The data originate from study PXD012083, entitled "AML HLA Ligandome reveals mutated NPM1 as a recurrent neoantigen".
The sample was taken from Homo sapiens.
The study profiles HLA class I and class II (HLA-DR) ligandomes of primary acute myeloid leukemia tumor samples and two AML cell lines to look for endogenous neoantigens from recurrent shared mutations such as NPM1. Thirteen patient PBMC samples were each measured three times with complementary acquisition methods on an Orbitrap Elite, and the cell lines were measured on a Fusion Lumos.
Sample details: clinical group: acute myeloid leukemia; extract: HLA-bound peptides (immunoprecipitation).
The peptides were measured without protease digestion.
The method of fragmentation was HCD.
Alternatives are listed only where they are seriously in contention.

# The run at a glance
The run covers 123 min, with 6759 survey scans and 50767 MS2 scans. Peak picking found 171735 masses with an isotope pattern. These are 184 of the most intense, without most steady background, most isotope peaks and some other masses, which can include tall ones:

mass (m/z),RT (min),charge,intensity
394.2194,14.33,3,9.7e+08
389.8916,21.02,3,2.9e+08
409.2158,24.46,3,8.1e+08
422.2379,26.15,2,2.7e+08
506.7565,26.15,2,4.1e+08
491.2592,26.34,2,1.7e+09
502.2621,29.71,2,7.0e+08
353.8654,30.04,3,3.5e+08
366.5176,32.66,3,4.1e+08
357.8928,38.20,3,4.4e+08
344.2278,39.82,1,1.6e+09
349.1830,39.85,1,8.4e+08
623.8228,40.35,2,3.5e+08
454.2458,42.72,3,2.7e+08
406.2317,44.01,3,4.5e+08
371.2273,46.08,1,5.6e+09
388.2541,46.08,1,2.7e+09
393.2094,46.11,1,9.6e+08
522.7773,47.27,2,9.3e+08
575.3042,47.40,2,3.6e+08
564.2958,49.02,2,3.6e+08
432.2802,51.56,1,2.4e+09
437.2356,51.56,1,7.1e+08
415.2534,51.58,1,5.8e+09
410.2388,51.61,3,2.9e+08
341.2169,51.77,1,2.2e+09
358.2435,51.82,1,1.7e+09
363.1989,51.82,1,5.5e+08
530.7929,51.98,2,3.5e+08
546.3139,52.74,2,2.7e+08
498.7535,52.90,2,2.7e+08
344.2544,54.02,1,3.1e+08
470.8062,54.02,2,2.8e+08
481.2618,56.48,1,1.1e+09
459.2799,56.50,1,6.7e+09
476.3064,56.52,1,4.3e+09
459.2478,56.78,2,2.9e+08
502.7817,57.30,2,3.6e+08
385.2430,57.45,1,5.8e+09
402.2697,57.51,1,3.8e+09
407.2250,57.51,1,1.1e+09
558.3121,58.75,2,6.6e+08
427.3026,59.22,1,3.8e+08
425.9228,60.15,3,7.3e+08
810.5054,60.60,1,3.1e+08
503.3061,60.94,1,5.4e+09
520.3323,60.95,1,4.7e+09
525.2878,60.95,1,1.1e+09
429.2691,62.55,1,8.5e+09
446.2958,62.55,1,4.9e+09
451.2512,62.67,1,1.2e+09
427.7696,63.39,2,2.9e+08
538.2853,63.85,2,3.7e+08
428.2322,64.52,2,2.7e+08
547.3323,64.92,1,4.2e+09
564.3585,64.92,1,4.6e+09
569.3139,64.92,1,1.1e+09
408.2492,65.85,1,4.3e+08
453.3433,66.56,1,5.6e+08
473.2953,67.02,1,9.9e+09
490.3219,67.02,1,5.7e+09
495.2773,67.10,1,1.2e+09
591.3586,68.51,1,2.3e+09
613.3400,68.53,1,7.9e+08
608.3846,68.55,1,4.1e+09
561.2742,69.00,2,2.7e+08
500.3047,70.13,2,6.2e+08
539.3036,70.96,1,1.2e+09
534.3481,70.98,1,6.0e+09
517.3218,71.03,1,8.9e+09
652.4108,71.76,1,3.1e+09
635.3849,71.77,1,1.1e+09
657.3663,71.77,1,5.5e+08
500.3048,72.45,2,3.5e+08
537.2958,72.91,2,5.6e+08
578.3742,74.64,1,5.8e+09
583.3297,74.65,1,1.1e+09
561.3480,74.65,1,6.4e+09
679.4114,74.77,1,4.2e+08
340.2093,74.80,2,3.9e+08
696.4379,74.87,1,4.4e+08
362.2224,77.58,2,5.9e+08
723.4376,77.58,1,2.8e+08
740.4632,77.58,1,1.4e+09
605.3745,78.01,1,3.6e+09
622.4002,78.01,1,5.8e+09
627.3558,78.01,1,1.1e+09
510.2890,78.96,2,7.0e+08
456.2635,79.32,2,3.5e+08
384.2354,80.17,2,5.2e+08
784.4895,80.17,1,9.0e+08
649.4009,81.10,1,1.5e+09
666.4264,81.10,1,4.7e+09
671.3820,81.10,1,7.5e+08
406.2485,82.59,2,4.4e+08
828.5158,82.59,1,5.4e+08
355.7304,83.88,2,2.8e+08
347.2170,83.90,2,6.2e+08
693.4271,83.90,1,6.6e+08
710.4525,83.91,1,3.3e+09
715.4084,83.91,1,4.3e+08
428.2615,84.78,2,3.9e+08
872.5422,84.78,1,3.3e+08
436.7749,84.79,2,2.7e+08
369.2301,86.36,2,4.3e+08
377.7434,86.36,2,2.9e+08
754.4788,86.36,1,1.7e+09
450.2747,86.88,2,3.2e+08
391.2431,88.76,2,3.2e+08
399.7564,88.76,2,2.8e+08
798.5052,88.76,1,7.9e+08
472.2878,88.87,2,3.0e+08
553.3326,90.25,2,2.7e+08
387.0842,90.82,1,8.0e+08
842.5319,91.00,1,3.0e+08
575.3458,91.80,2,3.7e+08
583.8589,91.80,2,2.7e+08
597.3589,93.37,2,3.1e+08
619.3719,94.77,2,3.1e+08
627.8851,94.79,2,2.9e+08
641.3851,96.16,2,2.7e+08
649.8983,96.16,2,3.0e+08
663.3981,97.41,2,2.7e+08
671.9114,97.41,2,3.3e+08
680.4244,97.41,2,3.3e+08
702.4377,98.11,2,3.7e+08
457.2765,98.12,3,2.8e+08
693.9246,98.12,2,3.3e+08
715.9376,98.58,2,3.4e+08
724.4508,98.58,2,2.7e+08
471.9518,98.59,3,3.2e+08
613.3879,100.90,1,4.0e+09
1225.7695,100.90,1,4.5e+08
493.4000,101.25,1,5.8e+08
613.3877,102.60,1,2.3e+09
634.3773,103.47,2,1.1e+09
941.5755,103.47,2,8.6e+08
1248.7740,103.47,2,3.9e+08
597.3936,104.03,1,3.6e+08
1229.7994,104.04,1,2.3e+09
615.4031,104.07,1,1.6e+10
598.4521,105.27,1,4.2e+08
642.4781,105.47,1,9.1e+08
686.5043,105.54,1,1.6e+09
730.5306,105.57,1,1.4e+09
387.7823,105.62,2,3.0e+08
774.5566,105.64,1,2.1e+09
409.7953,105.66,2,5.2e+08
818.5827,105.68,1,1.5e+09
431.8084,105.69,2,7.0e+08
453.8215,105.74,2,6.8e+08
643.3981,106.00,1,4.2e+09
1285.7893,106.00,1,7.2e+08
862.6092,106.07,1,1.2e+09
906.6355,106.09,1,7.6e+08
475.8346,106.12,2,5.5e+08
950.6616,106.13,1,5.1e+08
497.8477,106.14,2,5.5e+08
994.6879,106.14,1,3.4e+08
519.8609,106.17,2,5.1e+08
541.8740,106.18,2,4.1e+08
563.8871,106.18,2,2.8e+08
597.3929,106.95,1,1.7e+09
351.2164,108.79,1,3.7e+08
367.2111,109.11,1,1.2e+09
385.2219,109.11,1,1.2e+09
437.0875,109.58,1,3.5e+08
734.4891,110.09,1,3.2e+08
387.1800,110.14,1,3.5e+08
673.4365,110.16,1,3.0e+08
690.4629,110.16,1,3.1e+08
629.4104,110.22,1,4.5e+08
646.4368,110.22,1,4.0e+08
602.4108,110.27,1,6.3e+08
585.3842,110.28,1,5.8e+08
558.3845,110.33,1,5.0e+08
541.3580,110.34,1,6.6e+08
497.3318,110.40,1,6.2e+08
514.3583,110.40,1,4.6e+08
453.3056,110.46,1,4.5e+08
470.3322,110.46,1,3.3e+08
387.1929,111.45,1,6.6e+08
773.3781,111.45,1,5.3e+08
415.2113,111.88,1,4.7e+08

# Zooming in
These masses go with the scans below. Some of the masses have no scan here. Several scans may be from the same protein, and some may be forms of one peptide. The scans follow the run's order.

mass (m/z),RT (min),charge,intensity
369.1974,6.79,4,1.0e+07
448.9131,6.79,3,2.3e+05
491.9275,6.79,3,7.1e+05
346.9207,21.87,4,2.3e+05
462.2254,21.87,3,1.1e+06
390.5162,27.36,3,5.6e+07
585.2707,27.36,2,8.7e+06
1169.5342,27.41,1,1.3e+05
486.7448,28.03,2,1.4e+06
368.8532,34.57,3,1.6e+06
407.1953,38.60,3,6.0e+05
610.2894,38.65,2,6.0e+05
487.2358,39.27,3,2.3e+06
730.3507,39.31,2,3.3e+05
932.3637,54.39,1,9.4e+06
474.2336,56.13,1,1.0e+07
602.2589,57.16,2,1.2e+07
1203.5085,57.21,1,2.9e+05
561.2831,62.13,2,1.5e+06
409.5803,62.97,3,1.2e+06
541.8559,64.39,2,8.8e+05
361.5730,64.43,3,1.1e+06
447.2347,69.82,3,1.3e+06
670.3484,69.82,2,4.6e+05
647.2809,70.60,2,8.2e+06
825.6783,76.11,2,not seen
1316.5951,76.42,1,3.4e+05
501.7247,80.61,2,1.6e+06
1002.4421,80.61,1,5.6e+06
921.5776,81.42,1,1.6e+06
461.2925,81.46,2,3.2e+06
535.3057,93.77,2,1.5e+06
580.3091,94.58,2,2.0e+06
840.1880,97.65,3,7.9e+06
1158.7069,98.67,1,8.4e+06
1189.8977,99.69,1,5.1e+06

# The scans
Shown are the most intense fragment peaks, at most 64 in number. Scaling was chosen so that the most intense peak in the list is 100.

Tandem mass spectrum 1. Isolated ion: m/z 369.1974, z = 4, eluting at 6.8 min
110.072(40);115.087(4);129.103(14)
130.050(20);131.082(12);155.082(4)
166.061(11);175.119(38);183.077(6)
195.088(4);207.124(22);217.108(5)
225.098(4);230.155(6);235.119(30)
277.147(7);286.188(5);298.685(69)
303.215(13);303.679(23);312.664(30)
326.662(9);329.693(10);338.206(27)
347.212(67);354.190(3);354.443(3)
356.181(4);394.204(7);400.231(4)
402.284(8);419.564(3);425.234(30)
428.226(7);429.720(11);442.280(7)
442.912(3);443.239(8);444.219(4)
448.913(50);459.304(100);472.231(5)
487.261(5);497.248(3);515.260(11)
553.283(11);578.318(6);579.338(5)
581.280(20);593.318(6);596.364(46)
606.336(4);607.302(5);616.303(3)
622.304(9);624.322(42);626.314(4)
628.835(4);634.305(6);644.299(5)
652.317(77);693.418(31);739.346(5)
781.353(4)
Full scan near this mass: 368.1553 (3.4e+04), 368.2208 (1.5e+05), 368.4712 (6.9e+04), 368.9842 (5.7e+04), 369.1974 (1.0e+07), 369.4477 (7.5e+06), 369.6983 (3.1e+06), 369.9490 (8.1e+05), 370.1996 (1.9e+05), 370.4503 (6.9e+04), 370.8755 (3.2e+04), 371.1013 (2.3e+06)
Match: [Acetyl]-SAARESHPHGVKR 0.99
Protein: Small acidic protein (SMAP, O00193)
Labelled peaks:
175.119	y1 +R
303.215	y2 +K
402.284	y3 +V
459.304	y4 +G
230.155	y4 2+
596.364	y5 +H
298.685	y5 2+
693.418	y6 +P
347.212	y6 2+
425.234	y11 3+
448.913	y12 3+ +A
130.050	b1 +[Acetyl]-S
428.226	b4 +AAR
644.299	b6 +ES
781.353	b7 +H
286.188	y2-NH3
442.280	y4-NH3
579.338	y5-NH3
593.318	y10-NH3 2+
628.835	y11-NH3 2+
183.077	b2-H2O
400.231	a4
616.303	a6
195.088	int. HG
207.124	int. HP-CO
225.098	int. SH
235.119	int. HP
444.219	int. ARES
110.072	imm H

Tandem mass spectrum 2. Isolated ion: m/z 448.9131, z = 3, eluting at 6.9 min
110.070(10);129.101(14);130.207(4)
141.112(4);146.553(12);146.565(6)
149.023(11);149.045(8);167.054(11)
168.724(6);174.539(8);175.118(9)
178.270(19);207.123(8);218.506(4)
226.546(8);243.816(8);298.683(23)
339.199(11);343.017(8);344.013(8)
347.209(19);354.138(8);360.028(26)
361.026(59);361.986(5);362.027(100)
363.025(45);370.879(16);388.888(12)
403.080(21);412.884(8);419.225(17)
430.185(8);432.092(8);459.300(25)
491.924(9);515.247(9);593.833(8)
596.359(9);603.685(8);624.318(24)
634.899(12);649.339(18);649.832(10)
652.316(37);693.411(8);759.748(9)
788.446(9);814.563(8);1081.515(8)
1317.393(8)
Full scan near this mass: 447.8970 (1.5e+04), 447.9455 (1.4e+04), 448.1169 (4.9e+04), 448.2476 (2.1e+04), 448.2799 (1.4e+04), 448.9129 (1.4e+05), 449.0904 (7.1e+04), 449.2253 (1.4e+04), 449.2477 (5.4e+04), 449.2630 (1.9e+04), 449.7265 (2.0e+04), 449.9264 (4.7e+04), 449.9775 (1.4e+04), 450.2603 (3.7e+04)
Against scan 1, this peptide measures about 129.04 Da lighter. Shared peaks include that scan's y1, y4, y5, y5 2+, y6 and y6 2+. Moved by the same mass: that scan's b7 to 652.316 (b6 here).
Match: AARESHPHGVKR 0.90
Protein: Small acidic protein (SMAP, O00193)
Labelled peaks:
175.118	y1 +R
459.300	y4 +GVK
596.359	y5 +H
298.683	y5 2+
693.411	y6 +P
347.209	y6 2+
652.316	b6
624.318	a6
110.070	imm H

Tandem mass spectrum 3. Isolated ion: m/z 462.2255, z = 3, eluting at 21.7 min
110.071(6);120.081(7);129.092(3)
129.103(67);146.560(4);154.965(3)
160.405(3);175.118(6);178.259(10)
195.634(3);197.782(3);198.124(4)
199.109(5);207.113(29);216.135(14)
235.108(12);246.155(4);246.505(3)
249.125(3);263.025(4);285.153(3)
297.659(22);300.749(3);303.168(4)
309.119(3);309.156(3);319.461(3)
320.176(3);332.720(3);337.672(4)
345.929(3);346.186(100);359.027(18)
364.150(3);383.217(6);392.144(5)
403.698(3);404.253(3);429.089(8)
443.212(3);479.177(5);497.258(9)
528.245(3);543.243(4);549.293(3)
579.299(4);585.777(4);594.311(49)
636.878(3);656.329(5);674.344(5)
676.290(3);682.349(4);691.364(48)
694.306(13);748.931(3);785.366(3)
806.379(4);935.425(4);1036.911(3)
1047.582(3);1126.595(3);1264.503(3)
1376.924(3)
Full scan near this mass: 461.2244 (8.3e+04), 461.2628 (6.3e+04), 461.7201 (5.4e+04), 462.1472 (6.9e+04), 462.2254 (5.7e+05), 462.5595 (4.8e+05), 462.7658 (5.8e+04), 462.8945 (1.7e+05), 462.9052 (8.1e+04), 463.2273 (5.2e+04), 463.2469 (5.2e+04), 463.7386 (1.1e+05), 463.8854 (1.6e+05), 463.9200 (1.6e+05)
Match: SKSFEDPPNHAR 0.99
Protein: DNA (cytosine-5)-methyltransferase 1 (DNMT1, P26358)
Labelled peaks:
175.118	y1 +R
246.155	y2 +A
383.217	y3 +H
497.258	y4 +N
594.311	y5 +P
297.659	y5 2+
691.364	y6 +P
346.186	y6 2+
806.379	y7 +D
403.698	y7 2+
935.425	y8 +E
216.135	b2 +SK
303.168	b3 +S
694.306	b6 +FED
674.344	y6-NH3
337.672	y6-NH3 2+
198.124	b2-H2O
199.109	b2-NH3
285.153	b3-H2O
676.290	b6-H2O
207.113	int. SF-CO
235.108	int. SF
309.156	int. PPN
364.150	int. SFE
392.144	int. FED
479.177	int. SFED
110.071	imm H
120.081	imm F

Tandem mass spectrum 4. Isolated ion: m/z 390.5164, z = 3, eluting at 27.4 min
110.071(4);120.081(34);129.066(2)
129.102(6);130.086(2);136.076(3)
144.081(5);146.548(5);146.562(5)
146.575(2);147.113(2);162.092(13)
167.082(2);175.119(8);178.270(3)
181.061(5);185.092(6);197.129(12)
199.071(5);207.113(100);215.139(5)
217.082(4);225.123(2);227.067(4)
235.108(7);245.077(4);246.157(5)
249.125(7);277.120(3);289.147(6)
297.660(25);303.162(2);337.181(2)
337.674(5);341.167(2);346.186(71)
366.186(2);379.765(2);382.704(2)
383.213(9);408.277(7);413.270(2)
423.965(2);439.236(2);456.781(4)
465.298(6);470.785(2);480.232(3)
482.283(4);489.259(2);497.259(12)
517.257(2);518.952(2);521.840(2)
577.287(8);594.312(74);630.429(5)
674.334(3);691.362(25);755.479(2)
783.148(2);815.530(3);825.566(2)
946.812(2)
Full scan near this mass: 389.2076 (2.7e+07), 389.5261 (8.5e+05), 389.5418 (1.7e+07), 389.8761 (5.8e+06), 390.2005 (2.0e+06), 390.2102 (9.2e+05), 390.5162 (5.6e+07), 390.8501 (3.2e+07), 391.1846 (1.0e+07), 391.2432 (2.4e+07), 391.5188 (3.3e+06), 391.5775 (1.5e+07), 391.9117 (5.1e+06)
Against scan 3, the neutral mass is about 215.13 Da lighter. The peaks in common include scan 3's y1, y2, y3, y4, y5, y5 2+, y6 and y6 2+.
Match: SFEDPPNHAR 0.99
Protein: DNA (cytosine-5)-methyltransferase 1 (DNMT1, P26358)
Labelled peaks:
175.119	y1 +R
246.157	y2 +A
383.213	y3 +H
497.259	y4 +N
594.312	y5 +P
297.660	y5 2+
691.362	y6 +P
346.186	y6 2+
235.108	b2 +SF
366.186	y3-NH3
480.232	y4-NH3
577.287	y5-NH3
289.147	y5-NH3 2+
674.334	y6-NH3
337.674	y6-NH3 2+
207.113	a2
217.082	int. ED-CO
227.067	int. ED-H2O
245.077	int. ED
249.125	int. FE-CO
277.120	int. FE
110.071	imm H
120.081	imm F

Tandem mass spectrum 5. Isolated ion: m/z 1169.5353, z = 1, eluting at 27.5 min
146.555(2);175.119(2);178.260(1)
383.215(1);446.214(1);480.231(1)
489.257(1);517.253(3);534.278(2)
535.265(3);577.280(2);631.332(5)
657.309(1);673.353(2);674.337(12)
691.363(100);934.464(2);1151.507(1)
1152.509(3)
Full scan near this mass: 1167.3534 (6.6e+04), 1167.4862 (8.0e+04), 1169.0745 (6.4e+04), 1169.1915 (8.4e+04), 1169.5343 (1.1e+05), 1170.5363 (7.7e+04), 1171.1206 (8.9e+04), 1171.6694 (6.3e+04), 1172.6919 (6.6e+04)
The same neutral mass as scan 4, in a different charge state and at about the same time. The peaks in common include that scan's y1, y3 and y6.
Match: SFEDPPNHAR 0.90
Protein: DNA (cytosine-5)-methyltransferase 1 (DNMT1, P26358)
Labelled peaks:
175.119	y1 +R
383.215	y3 +HA
691.363	y6 +PPN
577.280	y5-NH3
674.337	y6-NH3
1151.507	precursor-H2O
1152.509	precursor-NH3
446.214	int. PPNH
517.253	int. PPNHA

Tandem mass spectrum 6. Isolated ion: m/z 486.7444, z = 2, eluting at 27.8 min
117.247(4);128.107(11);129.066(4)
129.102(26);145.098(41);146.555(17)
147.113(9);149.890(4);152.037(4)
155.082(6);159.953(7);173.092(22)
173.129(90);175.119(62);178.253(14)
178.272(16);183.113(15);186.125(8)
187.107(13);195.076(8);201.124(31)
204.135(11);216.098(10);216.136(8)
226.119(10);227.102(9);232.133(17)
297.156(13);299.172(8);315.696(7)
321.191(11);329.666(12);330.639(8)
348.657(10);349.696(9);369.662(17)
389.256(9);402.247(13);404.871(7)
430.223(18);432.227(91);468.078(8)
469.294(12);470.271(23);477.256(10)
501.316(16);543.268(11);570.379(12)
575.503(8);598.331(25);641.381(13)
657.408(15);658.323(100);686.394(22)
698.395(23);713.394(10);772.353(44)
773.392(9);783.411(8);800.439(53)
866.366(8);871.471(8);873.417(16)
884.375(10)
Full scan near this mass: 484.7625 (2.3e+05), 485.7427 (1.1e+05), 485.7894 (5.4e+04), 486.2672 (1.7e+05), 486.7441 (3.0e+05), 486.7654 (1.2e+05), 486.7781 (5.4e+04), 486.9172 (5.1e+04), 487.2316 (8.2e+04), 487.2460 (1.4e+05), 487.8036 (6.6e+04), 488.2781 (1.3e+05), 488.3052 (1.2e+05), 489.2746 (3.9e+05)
Match: VTNPEPMGK 0.99
Protein: DNA (cytosine-5)-methyltransferase 1 (DNMT1, P26358)
Labelled peaks:
147.113	y1 +K
204.135	y2 +G
432.227	y4 +PM
658.323	y6 +PE
329.666	y6 2+
873.417	y8 +TN
201.124	b2 +VT
129.102	y1-H2O
186.125	y2-H2O
187.107	y2-NH3
183.113	b2-H2O
297.156	b3-H2O
173.129	a2

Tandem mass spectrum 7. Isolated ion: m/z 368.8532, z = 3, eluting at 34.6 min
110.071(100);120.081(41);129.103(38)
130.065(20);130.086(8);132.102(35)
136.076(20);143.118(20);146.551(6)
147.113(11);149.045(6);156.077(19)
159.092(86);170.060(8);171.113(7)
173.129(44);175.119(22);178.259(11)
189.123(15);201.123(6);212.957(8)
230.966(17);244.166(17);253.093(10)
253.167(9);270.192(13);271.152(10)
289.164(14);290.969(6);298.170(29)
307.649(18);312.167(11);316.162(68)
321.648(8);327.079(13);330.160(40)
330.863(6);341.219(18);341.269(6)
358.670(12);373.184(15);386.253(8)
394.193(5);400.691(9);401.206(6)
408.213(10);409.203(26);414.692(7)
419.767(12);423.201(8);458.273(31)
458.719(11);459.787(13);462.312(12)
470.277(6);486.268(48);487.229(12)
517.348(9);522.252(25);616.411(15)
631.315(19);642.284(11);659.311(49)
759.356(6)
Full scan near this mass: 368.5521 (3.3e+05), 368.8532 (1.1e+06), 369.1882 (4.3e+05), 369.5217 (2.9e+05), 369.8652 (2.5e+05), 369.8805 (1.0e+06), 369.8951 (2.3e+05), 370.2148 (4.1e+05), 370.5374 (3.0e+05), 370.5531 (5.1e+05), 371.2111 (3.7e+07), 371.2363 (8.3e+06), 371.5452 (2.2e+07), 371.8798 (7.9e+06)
Match: NRHNHWAGL 0.99
Protein: DNA (cytosine-5)-methyltransferase 1 (DNMT1, P26358)
Labelled peaks:
132.102	y1 +L
189.123	y2 +G
271.152	b2 +NR
408.213	b3 +H
522.252	b4 +N
659.311	b5 +H
330.160	b5 2+
423.201	b6 2+ +W
458.719	b7 2+ +A
487.229	b8 2+ +G
171.113	y2-H2O
642.284	b5-NH3
321.648	b5-NH3 2+
414.692	b6-NH3 2+
631.315	a5
110.071	imm H
159.092	imm W

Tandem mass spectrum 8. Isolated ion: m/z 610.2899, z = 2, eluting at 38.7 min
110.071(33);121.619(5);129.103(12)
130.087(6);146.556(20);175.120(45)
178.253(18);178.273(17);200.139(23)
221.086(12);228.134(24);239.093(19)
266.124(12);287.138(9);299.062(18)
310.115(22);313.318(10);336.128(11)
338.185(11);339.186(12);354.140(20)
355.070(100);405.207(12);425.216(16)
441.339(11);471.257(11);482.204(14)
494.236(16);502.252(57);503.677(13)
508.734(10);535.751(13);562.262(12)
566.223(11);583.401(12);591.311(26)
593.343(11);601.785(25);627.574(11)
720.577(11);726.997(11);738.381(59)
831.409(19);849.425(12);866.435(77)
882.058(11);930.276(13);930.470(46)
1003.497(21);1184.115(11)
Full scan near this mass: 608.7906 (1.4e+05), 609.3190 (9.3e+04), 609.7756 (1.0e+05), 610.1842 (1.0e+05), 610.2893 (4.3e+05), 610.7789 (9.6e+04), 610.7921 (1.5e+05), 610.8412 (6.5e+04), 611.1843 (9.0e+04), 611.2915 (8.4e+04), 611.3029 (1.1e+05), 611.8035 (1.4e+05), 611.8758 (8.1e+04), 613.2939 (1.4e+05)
Match: DTHQFSVTER 0.99
Protein: Endoplasmic reticulum-Golgi intermediate compartment protein 2 (ERGIC2, Q96RQ1)
Labelled peaks:
175.120	y1 +R
405.207	y3 +TE
591.311	y5 +SV
738.381	y6 +F
866.435	y7 +Q
1003.497	y8 +H
502.252	y8 2+
354.140	b3 +DTH
482.204	b4 +Q
287.138	y2-NH3
849.425	y7-NH3
425.216	y7-NH3 2+
336.128	b3-H2O
601.785	precursor-NH3 2+
266.124	int. HQ
110.071	imm H

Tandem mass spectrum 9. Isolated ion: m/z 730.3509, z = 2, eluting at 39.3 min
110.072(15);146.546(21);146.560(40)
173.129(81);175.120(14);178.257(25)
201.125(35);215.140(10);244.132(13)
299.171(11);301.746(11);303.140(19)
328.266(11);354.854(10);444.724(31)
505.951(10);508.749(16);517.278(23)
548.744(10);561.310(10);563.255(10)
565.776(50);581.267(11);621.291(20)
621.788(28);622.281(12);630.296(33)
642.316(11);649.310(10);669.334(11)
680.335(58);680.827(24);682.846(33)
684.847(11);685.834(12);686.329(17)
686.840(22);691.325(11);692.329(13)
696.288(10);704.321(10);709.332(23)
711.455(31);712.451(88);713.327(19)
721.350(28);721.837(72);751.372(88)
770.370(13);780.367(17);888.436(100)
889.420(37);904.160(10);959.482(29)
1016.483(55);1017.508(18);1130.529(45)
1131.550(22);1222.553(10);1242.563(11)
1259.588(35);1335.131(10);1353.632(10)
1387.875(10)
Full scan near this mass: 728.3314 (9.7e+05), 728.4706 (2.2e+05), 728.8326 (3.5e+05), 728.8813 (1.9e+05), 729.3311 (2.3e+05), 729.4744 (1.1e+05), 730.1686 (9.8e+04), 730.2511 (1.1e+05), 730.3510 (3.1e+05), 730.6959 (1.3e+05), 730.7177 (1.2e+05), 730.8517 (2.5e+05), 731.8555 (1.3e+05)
Match: SLENGAHAYNREV 0.99
Protein: DNA (cytosine-5)-methyltransferase 1 (DNMT1, P26358)
Labelled peaks:
517.278	y4
680.335	y5 +Y
751.372	y6 +A
888.436	y7 +H
444.724	y7 2+
959.482	y8 +A
1016.483	y9 +G
508.749	y9 2+
1130.529	y10 +N
565.776	y10 2+
1259.588	y11 +E
630.296	y11 2+
686.840	y12 2+ +L
201.125	b2 +SL
709.332	b7
780.367	b8 +A
1242.563	y11-NH3
621.291	y11-H2O 2+
621.788	y11-NH3 2+
691.325	b7-H2O
173.129	a2
721.350	precursor-H2O 2+
721.837	precursor-NH3 2+
110.072	imm H

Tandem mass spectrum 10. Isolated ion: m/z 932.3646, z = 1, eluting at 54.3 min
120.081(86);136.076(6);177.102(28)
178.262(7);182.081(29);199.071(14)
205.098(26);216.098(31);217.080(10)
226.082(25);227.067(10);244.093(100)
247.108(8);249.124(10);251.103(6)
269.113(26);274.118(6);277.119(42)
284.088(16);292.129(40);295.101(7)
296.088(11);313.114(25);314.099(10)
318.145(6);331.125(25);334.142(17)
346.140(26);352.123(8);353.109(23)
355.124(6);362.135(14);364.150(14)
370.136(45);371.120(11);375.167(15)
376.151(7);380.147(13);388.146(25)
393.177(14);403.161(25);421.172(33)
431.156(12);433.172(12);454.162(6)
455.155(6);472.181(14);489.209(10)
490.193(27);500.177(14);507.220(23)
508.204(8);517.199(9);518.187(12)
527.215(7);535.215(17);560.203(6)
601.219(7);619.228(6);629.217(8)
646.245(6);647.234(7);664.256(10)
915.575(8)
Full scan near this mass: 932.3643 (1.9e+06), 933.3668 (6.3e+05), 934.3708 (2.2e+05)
Match: NESGFESY 0.99
Protein: DNA (cytosine-5)-methyltransferase 1 (DNMT1, P26358)
Labelled peaks:
182.081	y1 +Y
269.113	y2 +S
244.093	b2 +NE
331.125	b3 +S
388.146	b4 +G
535.215	b5 +F
664.256	b6 +E
251.103	y2-H2O
380.147	y3-H2O
527.215	y4-H2O
370.136	b4-H2O
371.120	b4-NH3
517.199	b5-H2O
518.187	b5-NH3
646.245	b6-H2O
647.234	b6-NH3
216.098	a2
507.220	a5
274.118	int. SGF-H2O
292.129	int. SGF
334.142	int. GFE
346.140	int. FES-H2O
364.150	int. FES
421.172	int. ESGF
120.081	imm F
136.076	imm Y

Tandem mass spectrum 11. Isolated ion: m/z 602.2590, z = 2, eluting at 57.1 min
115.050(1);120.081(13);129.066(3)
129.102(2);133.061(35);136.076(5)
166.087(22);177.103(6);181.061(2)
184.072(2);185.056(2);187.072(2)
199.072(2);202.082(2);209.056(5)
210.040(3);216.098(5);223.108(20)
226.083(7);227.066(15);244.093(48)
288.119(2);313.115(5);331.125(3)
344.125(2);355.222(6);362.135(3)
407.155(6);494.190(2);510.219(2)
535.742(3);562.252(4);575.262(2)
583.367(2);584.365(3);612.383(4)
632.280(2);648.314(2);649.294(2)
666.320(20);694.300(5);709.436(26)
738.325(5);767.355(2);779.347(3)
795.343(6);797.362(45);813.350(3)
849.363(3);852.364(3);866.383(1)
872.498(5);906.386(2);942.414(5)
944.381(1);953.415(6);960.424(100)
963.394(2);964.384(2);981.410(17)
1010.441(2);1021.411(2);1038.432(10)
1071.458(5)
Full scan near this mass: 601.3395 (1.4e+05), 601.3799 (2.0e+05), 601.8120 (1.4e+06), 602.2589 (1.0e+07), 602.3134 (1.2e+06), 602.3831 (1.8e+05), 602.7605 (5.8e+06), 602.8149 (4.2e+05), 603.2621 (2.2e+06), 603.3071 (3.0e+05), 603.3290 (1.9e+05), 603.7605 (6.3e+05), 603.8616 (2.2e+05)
Match: DQYMRTGEGF 0.99
Protein: GTPase HRas (HRAS, P01112) (or a close relative)
Labelled peaks:
166.087	y1 +F
223.108	y2 +G
510.219	y5 +TGE
666.320	y6 +R
797.362	y7 +M
960.424	y8 +Y
244.093	b2 +DQ
407.155	b3 +Y
694.300	b5 +MR
795.343	b6 +T
852.364	b7 +G
981.410	b8 +E
1038.432	b9 +G
648.314	y6-H2O
649.294	y6-NH3
779.347	y7-H2O
942.414	y8-H2O
1071.458	y9-NH3
535.742	y9-H2O 2+
226.083	b2-H2O
227.066	b2-NH3
963.394	b8-H2O
964.384	b8-NH3
1021.411	b9-NH3
216.098	a2
767.355	a6
953.415	a8
1010.441	a9
187.072	int. GE
288.119	int. TGE
120.081	imm F
136.076	imm Y

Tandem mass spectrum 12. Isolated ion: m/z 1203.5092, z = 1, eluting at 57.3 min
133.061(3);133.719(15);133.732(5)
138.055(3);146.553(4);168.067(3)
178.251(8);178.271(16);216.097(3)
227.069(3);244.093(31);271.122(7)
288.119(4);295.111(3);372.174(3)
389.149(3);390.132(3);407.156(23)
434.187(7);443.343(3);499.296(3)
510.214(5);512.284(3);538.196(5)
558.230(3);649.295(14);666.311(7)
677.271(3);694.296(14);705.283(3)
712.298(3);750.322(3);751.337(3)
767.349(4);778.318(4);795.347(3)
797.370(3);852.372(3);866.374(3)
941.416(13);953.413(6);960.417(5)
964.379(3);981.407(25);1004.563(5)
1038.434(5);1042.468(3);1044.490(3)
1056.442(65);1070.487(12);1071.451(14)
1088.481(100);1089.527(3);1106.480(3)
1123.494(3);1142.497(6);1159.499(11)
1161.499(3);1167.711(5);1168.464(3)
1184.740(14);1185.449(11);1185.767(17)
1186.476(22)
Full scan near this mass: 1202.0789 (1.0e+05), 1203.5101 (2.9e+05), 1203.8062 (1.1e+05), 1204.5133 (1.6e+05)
Same neutral mass as scan 11, at another charge and at about the same time. The peaks in common include that scan's b6, b7, b8, b9, y5, y6, y7 and y8.
Match: DQYMRTGEGF 0.99
Protein: GTPase HRas (HRAS, P01112) (or a close relative)
Labelled peaks:
510.214	y5
666.311	y6 +R
797.370	y7 +M
960.417	y8 +Y
1088.481	y9 +Q
244.093	b2 +DQ
407.156	b3 +Y
538.196	b4 +M
694.296	b5 +R
795.347	b6 +T
852.372	b7 +G
981.407	b8 +E
1038.434	b9 +G
649.295	y6-NH3
1070.487	y9-H2O
1071.451	y9-NH3
677.271	b5-NH3
778.318	b6-NH3
964.379	b8-NH3
216.097	a2
767.349	a6
953.413	a8
1186.476	precursor-NH3
288.119	int. TGE
295.111	int. YM

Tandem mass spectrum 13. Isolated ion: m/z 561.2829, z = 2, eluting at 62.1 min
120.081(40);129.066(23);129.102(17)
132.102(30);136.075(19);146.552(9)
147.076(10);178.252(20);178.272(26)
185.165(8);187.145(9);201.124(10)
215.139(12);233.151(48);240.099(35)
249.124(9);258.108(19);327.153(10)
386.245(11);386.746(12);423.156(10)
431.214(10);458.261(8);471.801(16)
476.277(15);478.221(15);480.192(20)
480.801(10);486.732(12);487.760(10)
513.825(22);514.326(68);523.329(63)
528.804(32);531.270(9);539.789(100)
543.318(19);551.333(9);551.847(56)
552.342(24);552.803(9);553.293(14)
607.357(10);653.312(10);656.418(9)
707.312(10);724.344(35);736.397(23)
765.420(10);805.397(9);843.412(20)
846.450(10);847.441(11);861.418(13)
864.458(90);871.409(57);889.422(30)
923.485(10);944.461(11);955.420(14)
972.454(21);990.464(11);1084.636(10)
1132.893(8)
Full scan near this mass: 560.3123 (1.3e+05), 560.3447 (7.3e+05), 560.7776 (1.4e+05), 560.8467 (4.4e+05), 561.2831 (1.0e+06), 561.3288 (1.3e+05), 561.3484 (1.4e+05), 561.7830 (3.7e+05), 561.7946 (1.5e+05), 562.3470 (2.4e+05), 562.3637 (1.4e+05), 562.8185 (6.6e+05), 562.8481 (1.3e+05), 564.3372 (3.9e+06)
Match: EQQERAFTL 0.99
Protein: 26S proteasome non-ATPase regulatory subunit 13 (PSMD13, Q9UNM6)
Labelled peaks:
132.102	y1 +L
233.151	y2 +T
607.357	y5 +RAF
736.397	y6 +E
864.458	y7 +Q
258.108	b2 +EQ
889.422	b7
990.464	b8 +T
215.139	y2-H2O
846.450	y7-H2O
487.760	y8-H2O 2+
240.099	b2-H2O
327.153	b5-H2O 2+
724.344	b6-H2O
871.409	b7-H2O
972.454	b8-H2O
486.732	b8-H2O 2+
861.418	a7
120.081	imm F

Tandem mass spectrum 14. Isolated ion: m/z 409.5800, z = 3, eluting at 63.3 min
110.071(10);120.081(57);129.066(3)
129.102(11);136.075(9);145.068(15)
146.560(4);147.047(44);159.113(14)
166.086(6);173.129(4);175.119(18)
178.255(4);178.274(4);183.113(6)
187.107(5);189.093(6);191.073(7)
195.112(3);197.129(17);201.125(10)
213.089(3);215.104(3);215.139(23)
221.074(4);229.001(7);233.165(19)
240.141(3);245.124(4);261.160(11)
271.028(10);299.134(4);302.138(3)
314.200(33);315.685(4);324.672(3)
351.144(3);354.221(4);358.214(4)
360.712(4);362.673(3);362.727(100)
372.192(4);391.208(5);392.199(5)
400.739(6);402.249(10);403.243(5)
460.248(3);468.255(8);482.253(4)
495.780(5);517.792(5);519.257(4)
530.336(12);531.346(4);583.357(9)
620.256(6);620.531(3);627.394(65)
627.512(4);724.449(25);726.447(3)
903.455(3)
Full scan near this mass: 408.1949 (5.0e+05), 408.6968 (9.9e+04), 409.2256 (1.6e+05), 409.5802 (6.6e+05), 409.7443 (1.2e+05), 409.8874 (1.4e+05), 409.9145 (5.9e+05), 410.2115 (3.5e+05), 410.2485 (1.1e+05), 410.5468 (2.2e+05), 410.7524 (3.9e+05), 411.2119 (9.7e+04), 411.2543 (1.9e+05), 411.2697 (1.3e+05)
Match: ELFIPPKINR 0.99
Protein: Elongator complex protein 1 (ELP1, O95163)
Labelled peaks:
175.119	y1 +R
402.249	y3 +IN
530.336	y4 +K
627.394	y5 +P
314.200	y5 2+
724.449	y6 +P
362.727	y6 2+
372.192	b3-H2O
215.139	a2
195.112	int. PP
233.165	int. LF-CO
261.160	int. LF
358.214	int. FIP
120.081	imm F

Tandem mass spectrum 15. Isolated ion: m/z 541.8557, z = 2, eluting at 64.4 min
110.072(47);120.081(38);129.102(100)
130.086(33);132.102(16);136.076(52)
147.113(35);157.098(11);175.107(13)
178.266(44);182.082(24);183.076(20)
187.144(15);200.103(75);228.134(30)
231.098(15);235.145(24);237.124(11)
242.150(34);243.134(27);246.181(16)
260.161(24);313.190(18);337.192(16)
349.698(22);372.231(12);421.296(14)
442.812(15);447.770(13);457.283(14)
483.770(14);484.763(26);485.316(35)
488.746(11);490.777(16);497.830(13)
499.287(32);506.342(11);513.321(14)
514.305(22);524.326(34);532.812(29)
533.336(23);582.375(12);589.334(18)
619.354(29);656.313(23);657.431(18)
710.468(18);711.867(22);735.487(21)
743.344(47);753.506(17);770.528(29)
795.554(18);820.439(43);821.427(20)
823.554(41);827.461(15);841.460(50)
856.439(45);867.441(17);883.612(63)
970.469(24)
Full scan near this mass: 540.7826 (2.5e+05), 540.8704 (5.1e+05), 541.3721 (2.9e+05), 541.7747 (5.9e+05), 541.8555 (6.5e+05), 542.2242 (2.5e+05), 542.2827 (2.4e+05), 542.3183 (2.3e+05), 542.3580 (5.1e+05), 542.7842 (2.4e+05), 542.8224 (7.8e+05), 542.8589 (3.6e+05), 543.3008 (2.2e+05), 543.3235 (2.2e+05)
Match: AQLLRKIQL 0.99
Protein: 26S proteasome non-ATPase regulatory subunit 13 (PSMD13, Q9UNM6)
Labelled peaks:
132.102	y1 +L
260.161	y2 +Q
657.431	y5 +RKI
770.528	y6 +L
883.612	y7 +L
506.342	y8 2+ +Q
200.103	b2 +AQ
313.190	b3 +L
582.375	b5 +LR
710.468	b6 +K
823.554	b7 +I
242.150	y2-H2O
243.134	y2-NH3
753.506	y6-NH3
497.830	y8-NH3 2+
183.076	b2-NH3
795.554	a7
533.336	precursor-NH3 2+

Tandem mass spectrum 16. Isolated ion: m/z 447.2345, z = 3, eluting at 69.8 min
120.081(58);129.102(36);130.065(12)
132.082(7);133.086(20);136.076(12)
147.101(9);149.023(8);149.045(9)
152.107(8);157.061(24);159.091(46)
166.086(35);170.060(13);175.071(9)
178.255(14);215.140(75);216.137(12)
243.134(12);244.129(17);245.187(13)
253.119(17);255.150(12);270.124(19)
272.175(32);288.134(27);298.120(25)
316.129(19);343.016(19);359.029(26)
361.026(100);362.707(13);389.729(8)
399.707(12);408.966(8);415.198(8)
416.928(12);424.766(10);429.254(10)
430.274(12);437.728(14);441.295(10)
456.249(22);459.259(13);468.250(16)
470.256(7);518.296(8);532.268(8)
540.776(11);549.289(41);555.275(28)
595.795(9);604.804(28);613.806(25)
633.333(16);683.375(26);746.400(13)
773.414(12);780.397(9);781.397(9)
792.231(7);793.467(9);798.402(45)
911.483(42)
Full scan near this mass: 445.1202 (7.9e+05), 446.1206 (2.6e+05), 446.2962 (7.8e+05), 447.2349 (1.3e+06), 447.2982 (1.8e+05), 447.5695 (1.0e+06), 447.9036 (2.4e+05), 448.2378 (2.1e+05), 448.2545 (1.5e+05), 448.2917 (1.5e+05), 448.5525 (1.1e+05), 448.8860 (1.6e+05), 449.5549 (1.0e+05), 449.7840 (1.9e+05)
Match: LEWLDKSKSSF 0.99
Protein: Vacuolar protein-sorting-associated protein 25 (VPS25, Q9BRG1)
Labelled peaks:
166.086	y1 +F
253.119	y2 +S
468.250	y4 +KS
555.275	y5 +S
683.375	y6 +K
798.402	y7 +D
399.707	y7 2+
911.483	y8 +L
456.249	y8 2+
549.289	y9 2+ +W
613.806	y10 2+ +E
243.134	b2 +LE
780.397	y7-H2O
540.776	y9-NH3 2+
604.804	y10-H2O 2+
215.140	a2
157.061	int. SS-H2O
175.071	int. SS
216.137	int. KS
244.129	int. DK
288.134	int. EW-CO
298.120	int. EW-H2O
316.129	int. EW
415.198	int. WLD
459.259	int. DKSK
120.081	imm F
159.091	imm W

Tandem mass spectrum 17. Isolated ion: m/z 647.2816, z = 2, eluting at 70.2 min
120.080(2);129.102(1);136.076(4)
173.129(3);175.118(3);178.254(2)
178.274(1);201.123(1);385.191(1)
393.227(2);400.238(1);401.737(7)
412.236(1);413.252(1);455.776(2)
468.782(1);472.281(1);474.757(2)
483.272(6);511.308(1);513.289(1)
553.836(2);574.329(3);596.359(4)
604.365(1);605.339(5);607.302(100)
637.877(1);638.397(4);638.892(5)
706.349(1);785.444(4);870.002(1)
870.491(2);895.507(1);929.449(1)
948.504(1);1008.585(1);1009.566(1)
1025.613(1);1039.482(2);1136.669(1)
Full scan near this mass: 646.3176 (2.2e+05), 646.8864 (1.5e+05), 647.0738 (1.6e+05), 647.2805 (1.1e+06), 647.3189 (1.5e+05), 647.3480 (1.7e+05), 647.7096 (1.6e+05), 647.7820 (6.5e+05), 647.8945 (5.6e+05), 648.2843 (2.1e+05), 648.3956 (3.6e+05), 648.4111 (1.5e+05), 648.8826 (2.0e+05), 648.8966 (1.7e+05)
Match: no reliable match

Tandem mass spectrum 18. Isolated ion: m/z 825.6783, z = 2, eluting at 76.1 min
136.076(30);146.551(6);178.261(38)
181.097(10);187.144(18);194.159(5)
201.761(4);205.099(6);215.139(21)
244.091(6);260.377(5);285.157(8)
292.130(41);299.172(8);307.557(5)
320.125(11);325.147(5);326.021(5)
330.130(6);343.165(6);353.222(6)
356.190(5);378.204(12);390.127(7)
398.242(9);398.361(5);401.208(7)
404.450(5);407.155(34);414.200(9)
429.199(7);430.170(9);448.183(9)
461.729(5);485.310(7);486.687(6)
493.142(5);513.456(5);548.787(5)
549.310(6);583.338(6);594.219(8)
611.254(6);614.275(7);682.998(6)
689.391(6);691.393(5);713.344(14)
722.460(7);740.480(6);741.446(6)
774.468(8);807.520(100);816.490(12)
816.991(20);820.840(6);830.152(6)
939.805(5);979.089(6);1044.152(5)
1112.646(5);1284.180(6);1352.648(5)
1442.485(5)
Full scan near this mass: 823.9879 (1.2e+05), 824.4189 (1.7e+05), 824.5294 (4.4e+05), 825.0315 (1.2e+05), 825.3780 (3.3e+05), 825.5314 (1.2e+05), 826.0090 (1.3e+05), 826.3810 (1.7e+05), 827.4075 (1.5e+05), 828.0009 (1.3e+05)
Match: no confident match

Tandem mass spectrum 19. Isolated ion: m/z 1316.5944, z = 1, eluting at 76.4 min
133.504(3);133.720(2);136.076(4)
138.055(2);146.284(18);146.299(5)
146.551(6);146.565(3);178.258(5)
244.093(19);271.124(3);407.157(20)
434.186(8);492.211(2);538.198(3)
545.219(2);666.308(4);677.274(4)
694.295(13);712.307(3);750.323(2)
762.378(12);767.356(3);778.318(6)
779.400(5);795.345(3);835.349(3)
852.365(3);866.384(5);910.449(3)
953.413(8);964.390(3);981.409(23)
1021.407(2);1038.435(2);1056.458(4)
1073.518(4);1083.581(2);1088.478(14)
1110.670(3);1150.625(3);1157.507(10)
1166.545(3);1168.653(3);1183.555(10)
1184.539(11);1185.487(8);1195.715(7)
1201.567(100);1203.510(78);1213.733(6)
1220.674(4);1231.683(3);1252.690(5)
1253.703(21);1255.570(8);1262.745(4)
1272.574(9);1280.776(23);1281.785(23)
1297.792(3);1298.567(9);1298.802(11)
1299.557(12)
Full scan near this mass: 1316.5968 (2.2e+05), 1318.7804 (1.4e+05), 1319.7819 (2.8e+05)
Relative to scan 11, the neutral mass is about 113.08 Da heavier. Shared peaks include scan 11's b2, b3, b5, b6, b7, b8 and b9. Moved by the same mass: that scan's y6 to 779.400 (y7 here), y7 to 910.449 (y8 here), y8 to 1073.518 (y9 here).
Match: DQYMRTGEGFL 0.99
Protein: GTPase HRas (HRAS, P01112) (or a close relative)
Labelled peaks:
779.400	y7
910.449	y8 +M
1073.518	y9 +Y
1201.567	y10 +Q
244.093	b2 +DQ
407.157	b3 +Y
538.198	b4 +M
694.295	b5 +R
795.345	b6 +T
852.365	b7 +G
981.409	b8 +E
1038.435	b9 +G
1185.487	b10 +F
762.378	y7-NH3
1183.555	y10-H2O
1184.539	y10-NH3
677.274	b5-NH3
778.318	b6-NH3
835.349	b7-NH3
964.390	b8-NH3
1021.407	b9-NH3
767.356	a6
953.413	a8
1157.507	a10
1298.567	precursor-H2O
1299.557	precursor-NH3
136.076	imm Y

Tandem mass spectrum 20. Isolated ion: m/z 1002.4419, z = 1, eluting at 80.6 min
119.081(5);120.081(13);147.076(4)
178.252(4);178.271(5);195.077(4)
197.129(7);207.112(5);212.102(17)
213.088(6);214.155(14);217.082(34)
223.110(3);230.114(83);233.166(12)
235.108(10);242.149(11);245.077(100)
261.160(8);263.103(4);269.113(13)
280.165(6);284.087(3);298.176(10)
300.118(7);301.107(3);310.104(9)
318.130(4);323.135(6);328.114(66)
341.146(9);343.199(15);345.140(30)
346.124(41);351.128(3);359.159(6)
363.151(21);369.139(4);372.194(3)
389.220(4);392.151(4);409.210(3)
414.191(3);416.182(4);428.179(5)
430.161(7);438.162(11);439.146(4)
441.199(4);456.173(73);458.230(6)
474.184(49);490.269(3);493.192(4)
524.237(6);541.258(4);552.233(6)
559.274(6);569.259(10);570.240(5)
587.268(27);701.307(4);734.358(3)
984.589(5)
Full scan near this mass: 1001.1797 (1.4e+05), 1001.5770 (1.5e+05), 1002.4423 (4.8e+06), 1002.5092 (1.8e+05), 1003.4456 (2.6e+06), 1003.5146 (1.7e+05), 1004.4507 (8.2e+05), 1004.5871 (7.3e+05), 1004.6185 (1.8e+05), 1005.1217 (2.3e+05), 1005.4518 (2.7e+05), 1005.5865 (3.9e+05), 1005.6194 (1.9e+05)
Match: DETQIFSY 0.90
Protein: MKI67 FHA domain-interacting nucleolar phosphoprotein (NIFK, Q9BYG3)
Labelled peaks:
269.113	y2 +SY
416.182	y3 +F
245.077	b2 +DE
346.124	b3 +T
474.184	b4 +Q
587.268	b5 +I
456.173	b4-H2O
569.259	b5-H2O
570.240	b5-NH3
217.082	a2
318.130	a3
559.274	a5
207.112	int. FS-CO
212.102	int. TQ-H2O
214.155	int. QI-CO
230.114	int. TQ
233.166	int. IF-CO
235.108	int. FS
242.149	int. QI
261.160	int. IF
341.146	int. ETQ-H2O
343.199	int. TQI
359.159	int. ETQ
389.220	int. QIF
490.269	int. TQIF
120.081	imm F

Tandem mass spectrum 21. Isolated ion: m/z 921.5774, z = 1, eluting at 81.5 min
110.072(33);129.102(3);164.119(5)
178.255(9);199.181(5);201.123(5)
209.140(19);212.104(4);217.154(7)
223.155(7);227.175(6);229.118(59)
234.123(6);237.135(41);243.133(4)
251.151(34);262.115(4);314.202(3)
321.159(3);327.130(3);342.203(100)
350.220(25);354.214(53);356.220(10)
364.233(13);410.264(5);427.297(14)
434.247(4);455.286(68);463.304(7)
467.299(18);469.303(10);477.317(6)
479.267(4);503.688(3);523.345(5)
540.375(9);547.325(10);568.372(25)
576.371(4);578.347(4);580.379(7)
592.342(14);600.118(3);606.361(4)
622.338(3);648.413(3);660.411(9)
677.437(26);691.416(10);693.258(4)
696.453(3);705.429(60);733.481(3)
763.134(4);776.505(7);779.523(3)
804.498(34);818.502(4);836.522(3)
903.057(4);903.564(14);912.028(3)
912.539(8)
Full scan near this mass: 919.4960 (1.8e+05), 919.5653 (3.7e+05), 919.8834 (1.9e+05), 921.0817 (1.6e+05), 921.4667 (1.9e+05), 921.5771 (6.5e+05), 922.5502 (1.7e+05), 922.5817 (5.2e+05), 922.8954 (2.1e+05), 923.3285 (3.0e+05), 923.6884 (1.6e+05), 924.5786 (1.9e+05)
Match: VEIILHVV 0.99
Protein: 26S proteasome non-ATPase regulatory subunit 13 (PSMD13, Q9UNM6)
Labelled peaks:
217.154	y2 +VV
354.214	y3 +H
467.299	y4 +L
580.379	y5 +I
229.118	b2 +VE
342.203	b3 +I
455.286	b4 +I
568.372	b5 +L
705.429	b6 +H
804.498	b7 +V
201.123	a2
540.375	a5
677.437	a6
776.505	a7
903.564	precursor-H2O
199.181	int. II-CO
209.140	int. HV-CO
223.155	int. LH-CO
227.175	int. II
237.135	int. HV
243.133	int. EI
251.151	int. LH
350.220	int. LHV
356.220	int. EII
364.233	int. ILH
463.304	int. ILHV
469.303	int. EIIL
477.317	int. IILH
110.072	imm H

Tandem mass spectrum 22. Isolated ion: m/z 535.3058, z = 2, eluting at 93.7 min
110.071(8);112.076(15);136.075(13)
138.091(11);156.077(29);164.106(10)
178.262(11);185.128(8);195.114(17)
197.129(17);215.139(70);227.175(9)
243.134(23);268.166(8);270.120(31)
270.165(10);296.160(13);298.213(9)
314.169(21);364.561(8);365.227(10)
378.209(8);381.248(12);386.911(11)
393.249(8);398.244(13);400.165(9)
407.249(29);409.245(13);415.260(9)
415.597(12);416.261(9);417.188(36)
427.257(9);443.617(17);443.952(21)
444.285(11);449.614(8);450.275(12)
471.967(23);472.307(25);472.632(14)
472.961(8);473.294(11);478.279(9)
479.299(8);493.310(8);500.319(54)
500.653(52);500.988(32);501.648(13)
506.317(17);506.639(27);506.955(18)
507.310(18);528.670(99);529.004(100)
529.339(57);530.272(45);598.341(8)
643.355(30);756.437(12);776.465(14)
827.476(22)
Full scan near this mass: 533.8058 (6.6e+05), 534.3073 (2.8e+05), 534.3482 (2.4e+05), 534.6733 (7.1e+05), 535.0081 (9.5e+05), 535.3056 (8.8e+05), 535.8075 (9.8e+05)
Match: EIALIIFNH 0.99
Protein: Myocyte-specific enhancer factor 2D (MEF2D, Q14814)
Labelled peaks:
156.077	y1 +H
270.120	y2 +N
417.188	y3 +F
530.272	y4 +I
643.355	y5 +I
756.437	y6 +L
827.476	y7 +A
243.134	b2 +EI
314.169	b3 +A
427.257	b4 +L
400.165	y3-NH3
296.160	b3-H2O
409.245	b4-H2O
215.139	a2
298.213	int. IAL
110.071	imm H

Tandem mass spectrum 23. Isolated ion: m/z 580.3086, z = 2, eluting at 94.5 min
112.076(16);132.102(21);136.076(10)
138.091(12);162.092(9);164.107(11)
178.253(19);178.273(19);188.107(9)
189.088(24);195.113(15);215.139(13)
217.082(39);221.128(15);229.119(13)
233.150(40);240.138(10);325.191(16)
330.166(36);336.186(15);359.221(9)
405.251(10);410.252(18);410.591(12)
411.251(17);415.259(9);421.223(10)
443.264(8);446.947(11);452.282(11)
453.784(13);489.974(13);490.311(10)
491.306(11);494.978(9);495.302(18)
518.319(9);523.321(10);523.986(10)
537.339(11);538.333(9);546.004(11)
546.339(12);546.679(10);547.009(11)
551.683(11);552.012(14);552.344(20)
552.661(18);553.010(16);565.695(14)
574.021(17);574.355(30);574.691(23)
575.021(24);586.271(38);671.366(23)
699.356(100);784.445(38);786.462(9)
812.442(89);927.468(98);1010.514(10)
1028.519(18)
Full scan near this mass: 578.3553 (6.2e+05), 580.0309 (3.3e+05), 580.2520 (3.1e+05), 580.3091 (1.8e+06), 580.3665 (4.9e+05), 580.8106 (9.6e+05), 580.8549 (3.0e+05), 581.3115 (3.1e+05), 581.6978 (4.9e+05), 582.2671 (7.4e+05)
Match: DRQWLIDTL 0.99
Protein: 26S proteasome non-ATPase regulatory subunit 13 (PSMD13, Q9UNM6)
Labelled peaks:
132.102	y1 +L
233.150	y2 +T
586.271	b4
699.356	b5 +L
812.442	b6 +I
927.468	b7 +D
1028.519	b8 +T
215.139	y2-H2O
330.166	y3-H2O
1010.514	b8-H2O
671.366	a5
784.445	a6

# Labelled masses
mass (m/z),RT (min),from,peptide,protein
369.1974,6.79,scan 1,[Acetyl]-SAARESHPHGVKR,SMAP
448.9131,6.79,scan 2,AARESHPHGVKR,SMAP
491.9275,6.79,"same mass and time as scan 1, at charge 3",[Acetyl]-SAARESHPHGVKR,SMAP
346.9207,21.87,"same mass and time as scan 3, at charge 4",SKSFEDPPNHAR,DNMT1
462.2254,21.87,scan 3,SKSFEDPPNHAR,DNMT1
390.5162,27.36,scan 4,SFEDPPNHAR,DNMT1
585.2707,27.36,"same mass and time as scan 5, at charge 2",SFEDPPNHAR,DNMT1
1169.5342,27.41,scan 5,SFEDPPNHAR,DNMT1
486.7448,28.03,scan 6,VTNPEPMGK,DNMT1
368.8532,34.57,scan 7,NRHNHWAGL,DNMT1
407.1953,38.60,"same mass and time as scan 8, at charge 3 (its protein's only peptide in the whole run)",DTHQFSVTER,ERGIC2 (rests on one peptide)
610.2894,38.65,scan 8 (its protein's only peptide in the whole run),DTHQFSVTER,ERGIC2 (rests on one peptide)
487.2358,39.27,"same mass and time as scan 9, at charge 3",SLENGAHAYNREV,DNMT1
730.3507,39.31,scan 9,SLENGAHAYNREV,DNMT1
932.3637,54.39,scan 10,NESGFESY,DNMT1
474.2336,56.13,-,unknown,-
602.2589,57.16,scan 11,DQYMRTGEGF,HRAS (or a close relative)
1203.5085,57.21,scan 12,DQYMRTGEGF,HRAS (or a close relative)
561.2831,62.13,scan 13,EQQERAFTL,PSMD13
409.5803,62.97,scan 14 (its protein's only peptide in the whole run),ELFIPPKINR,ELP1 (rests on one peptide)
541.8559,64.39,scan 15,AQLLRKIQL,PSMD13
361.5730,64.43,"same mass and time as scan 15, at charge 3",AQLLRKIQL,PSMD13
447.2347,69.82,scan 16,LEWLDKSKSSF,VPS25
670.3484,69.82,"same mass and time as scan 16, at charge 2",LEWLDKSKSSF,VPS25
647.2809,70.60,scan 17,unknown,-
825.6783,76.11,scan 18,unknown,-
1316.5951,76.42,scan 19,DQYMRTGEGFL,HRAS (or a close relative)
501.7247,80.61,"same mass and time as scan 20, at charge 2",DETQIFSY,NIFK
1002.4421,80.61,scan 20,DETQIFSY,NIFK
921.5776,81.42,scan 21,VEIILHVV,PSMD13
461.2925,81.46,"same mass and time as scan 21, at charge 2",VEIILHVV,PSMD13
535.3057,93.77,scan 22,EIALIIFNH,MEF2D
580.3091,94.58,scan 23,DRQWLIDTL,PSMD13
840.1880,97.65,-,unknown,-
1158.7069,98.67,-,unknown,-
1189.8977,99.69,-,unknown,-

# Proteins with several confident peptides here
- Scans 1 and 2: 2 peptides of Small acidic protein (SMAP, O00193). These scans cover residues 2-14 of its 183 residues.
- Scans 3, 4, 5, 6, 7, 9 and 10: 6 peptides of DNA (cytosine-5)-methyltransferase 1 (DNMT1, P26358). These scans cover residues 91-103, 392-399, 1093-1104, 1505-1513 and 1527-1535 of its 1616 residues.
- Scans 11, 12 and 19: 2 peptides of GTPase HRas (HRAS, P01112). These scans cover residues 69-79 of its 189 residues. Each could also come from a close relative.
- Scans 13, 15, 21 and 23: 4 peptides of 26S proteasome non-ATPase regulatory subunit 13 (PSMD13, Q9UNM6). These scans cover residues 77-84, 192-200, 229-237 and 266-274 of its 376 residues.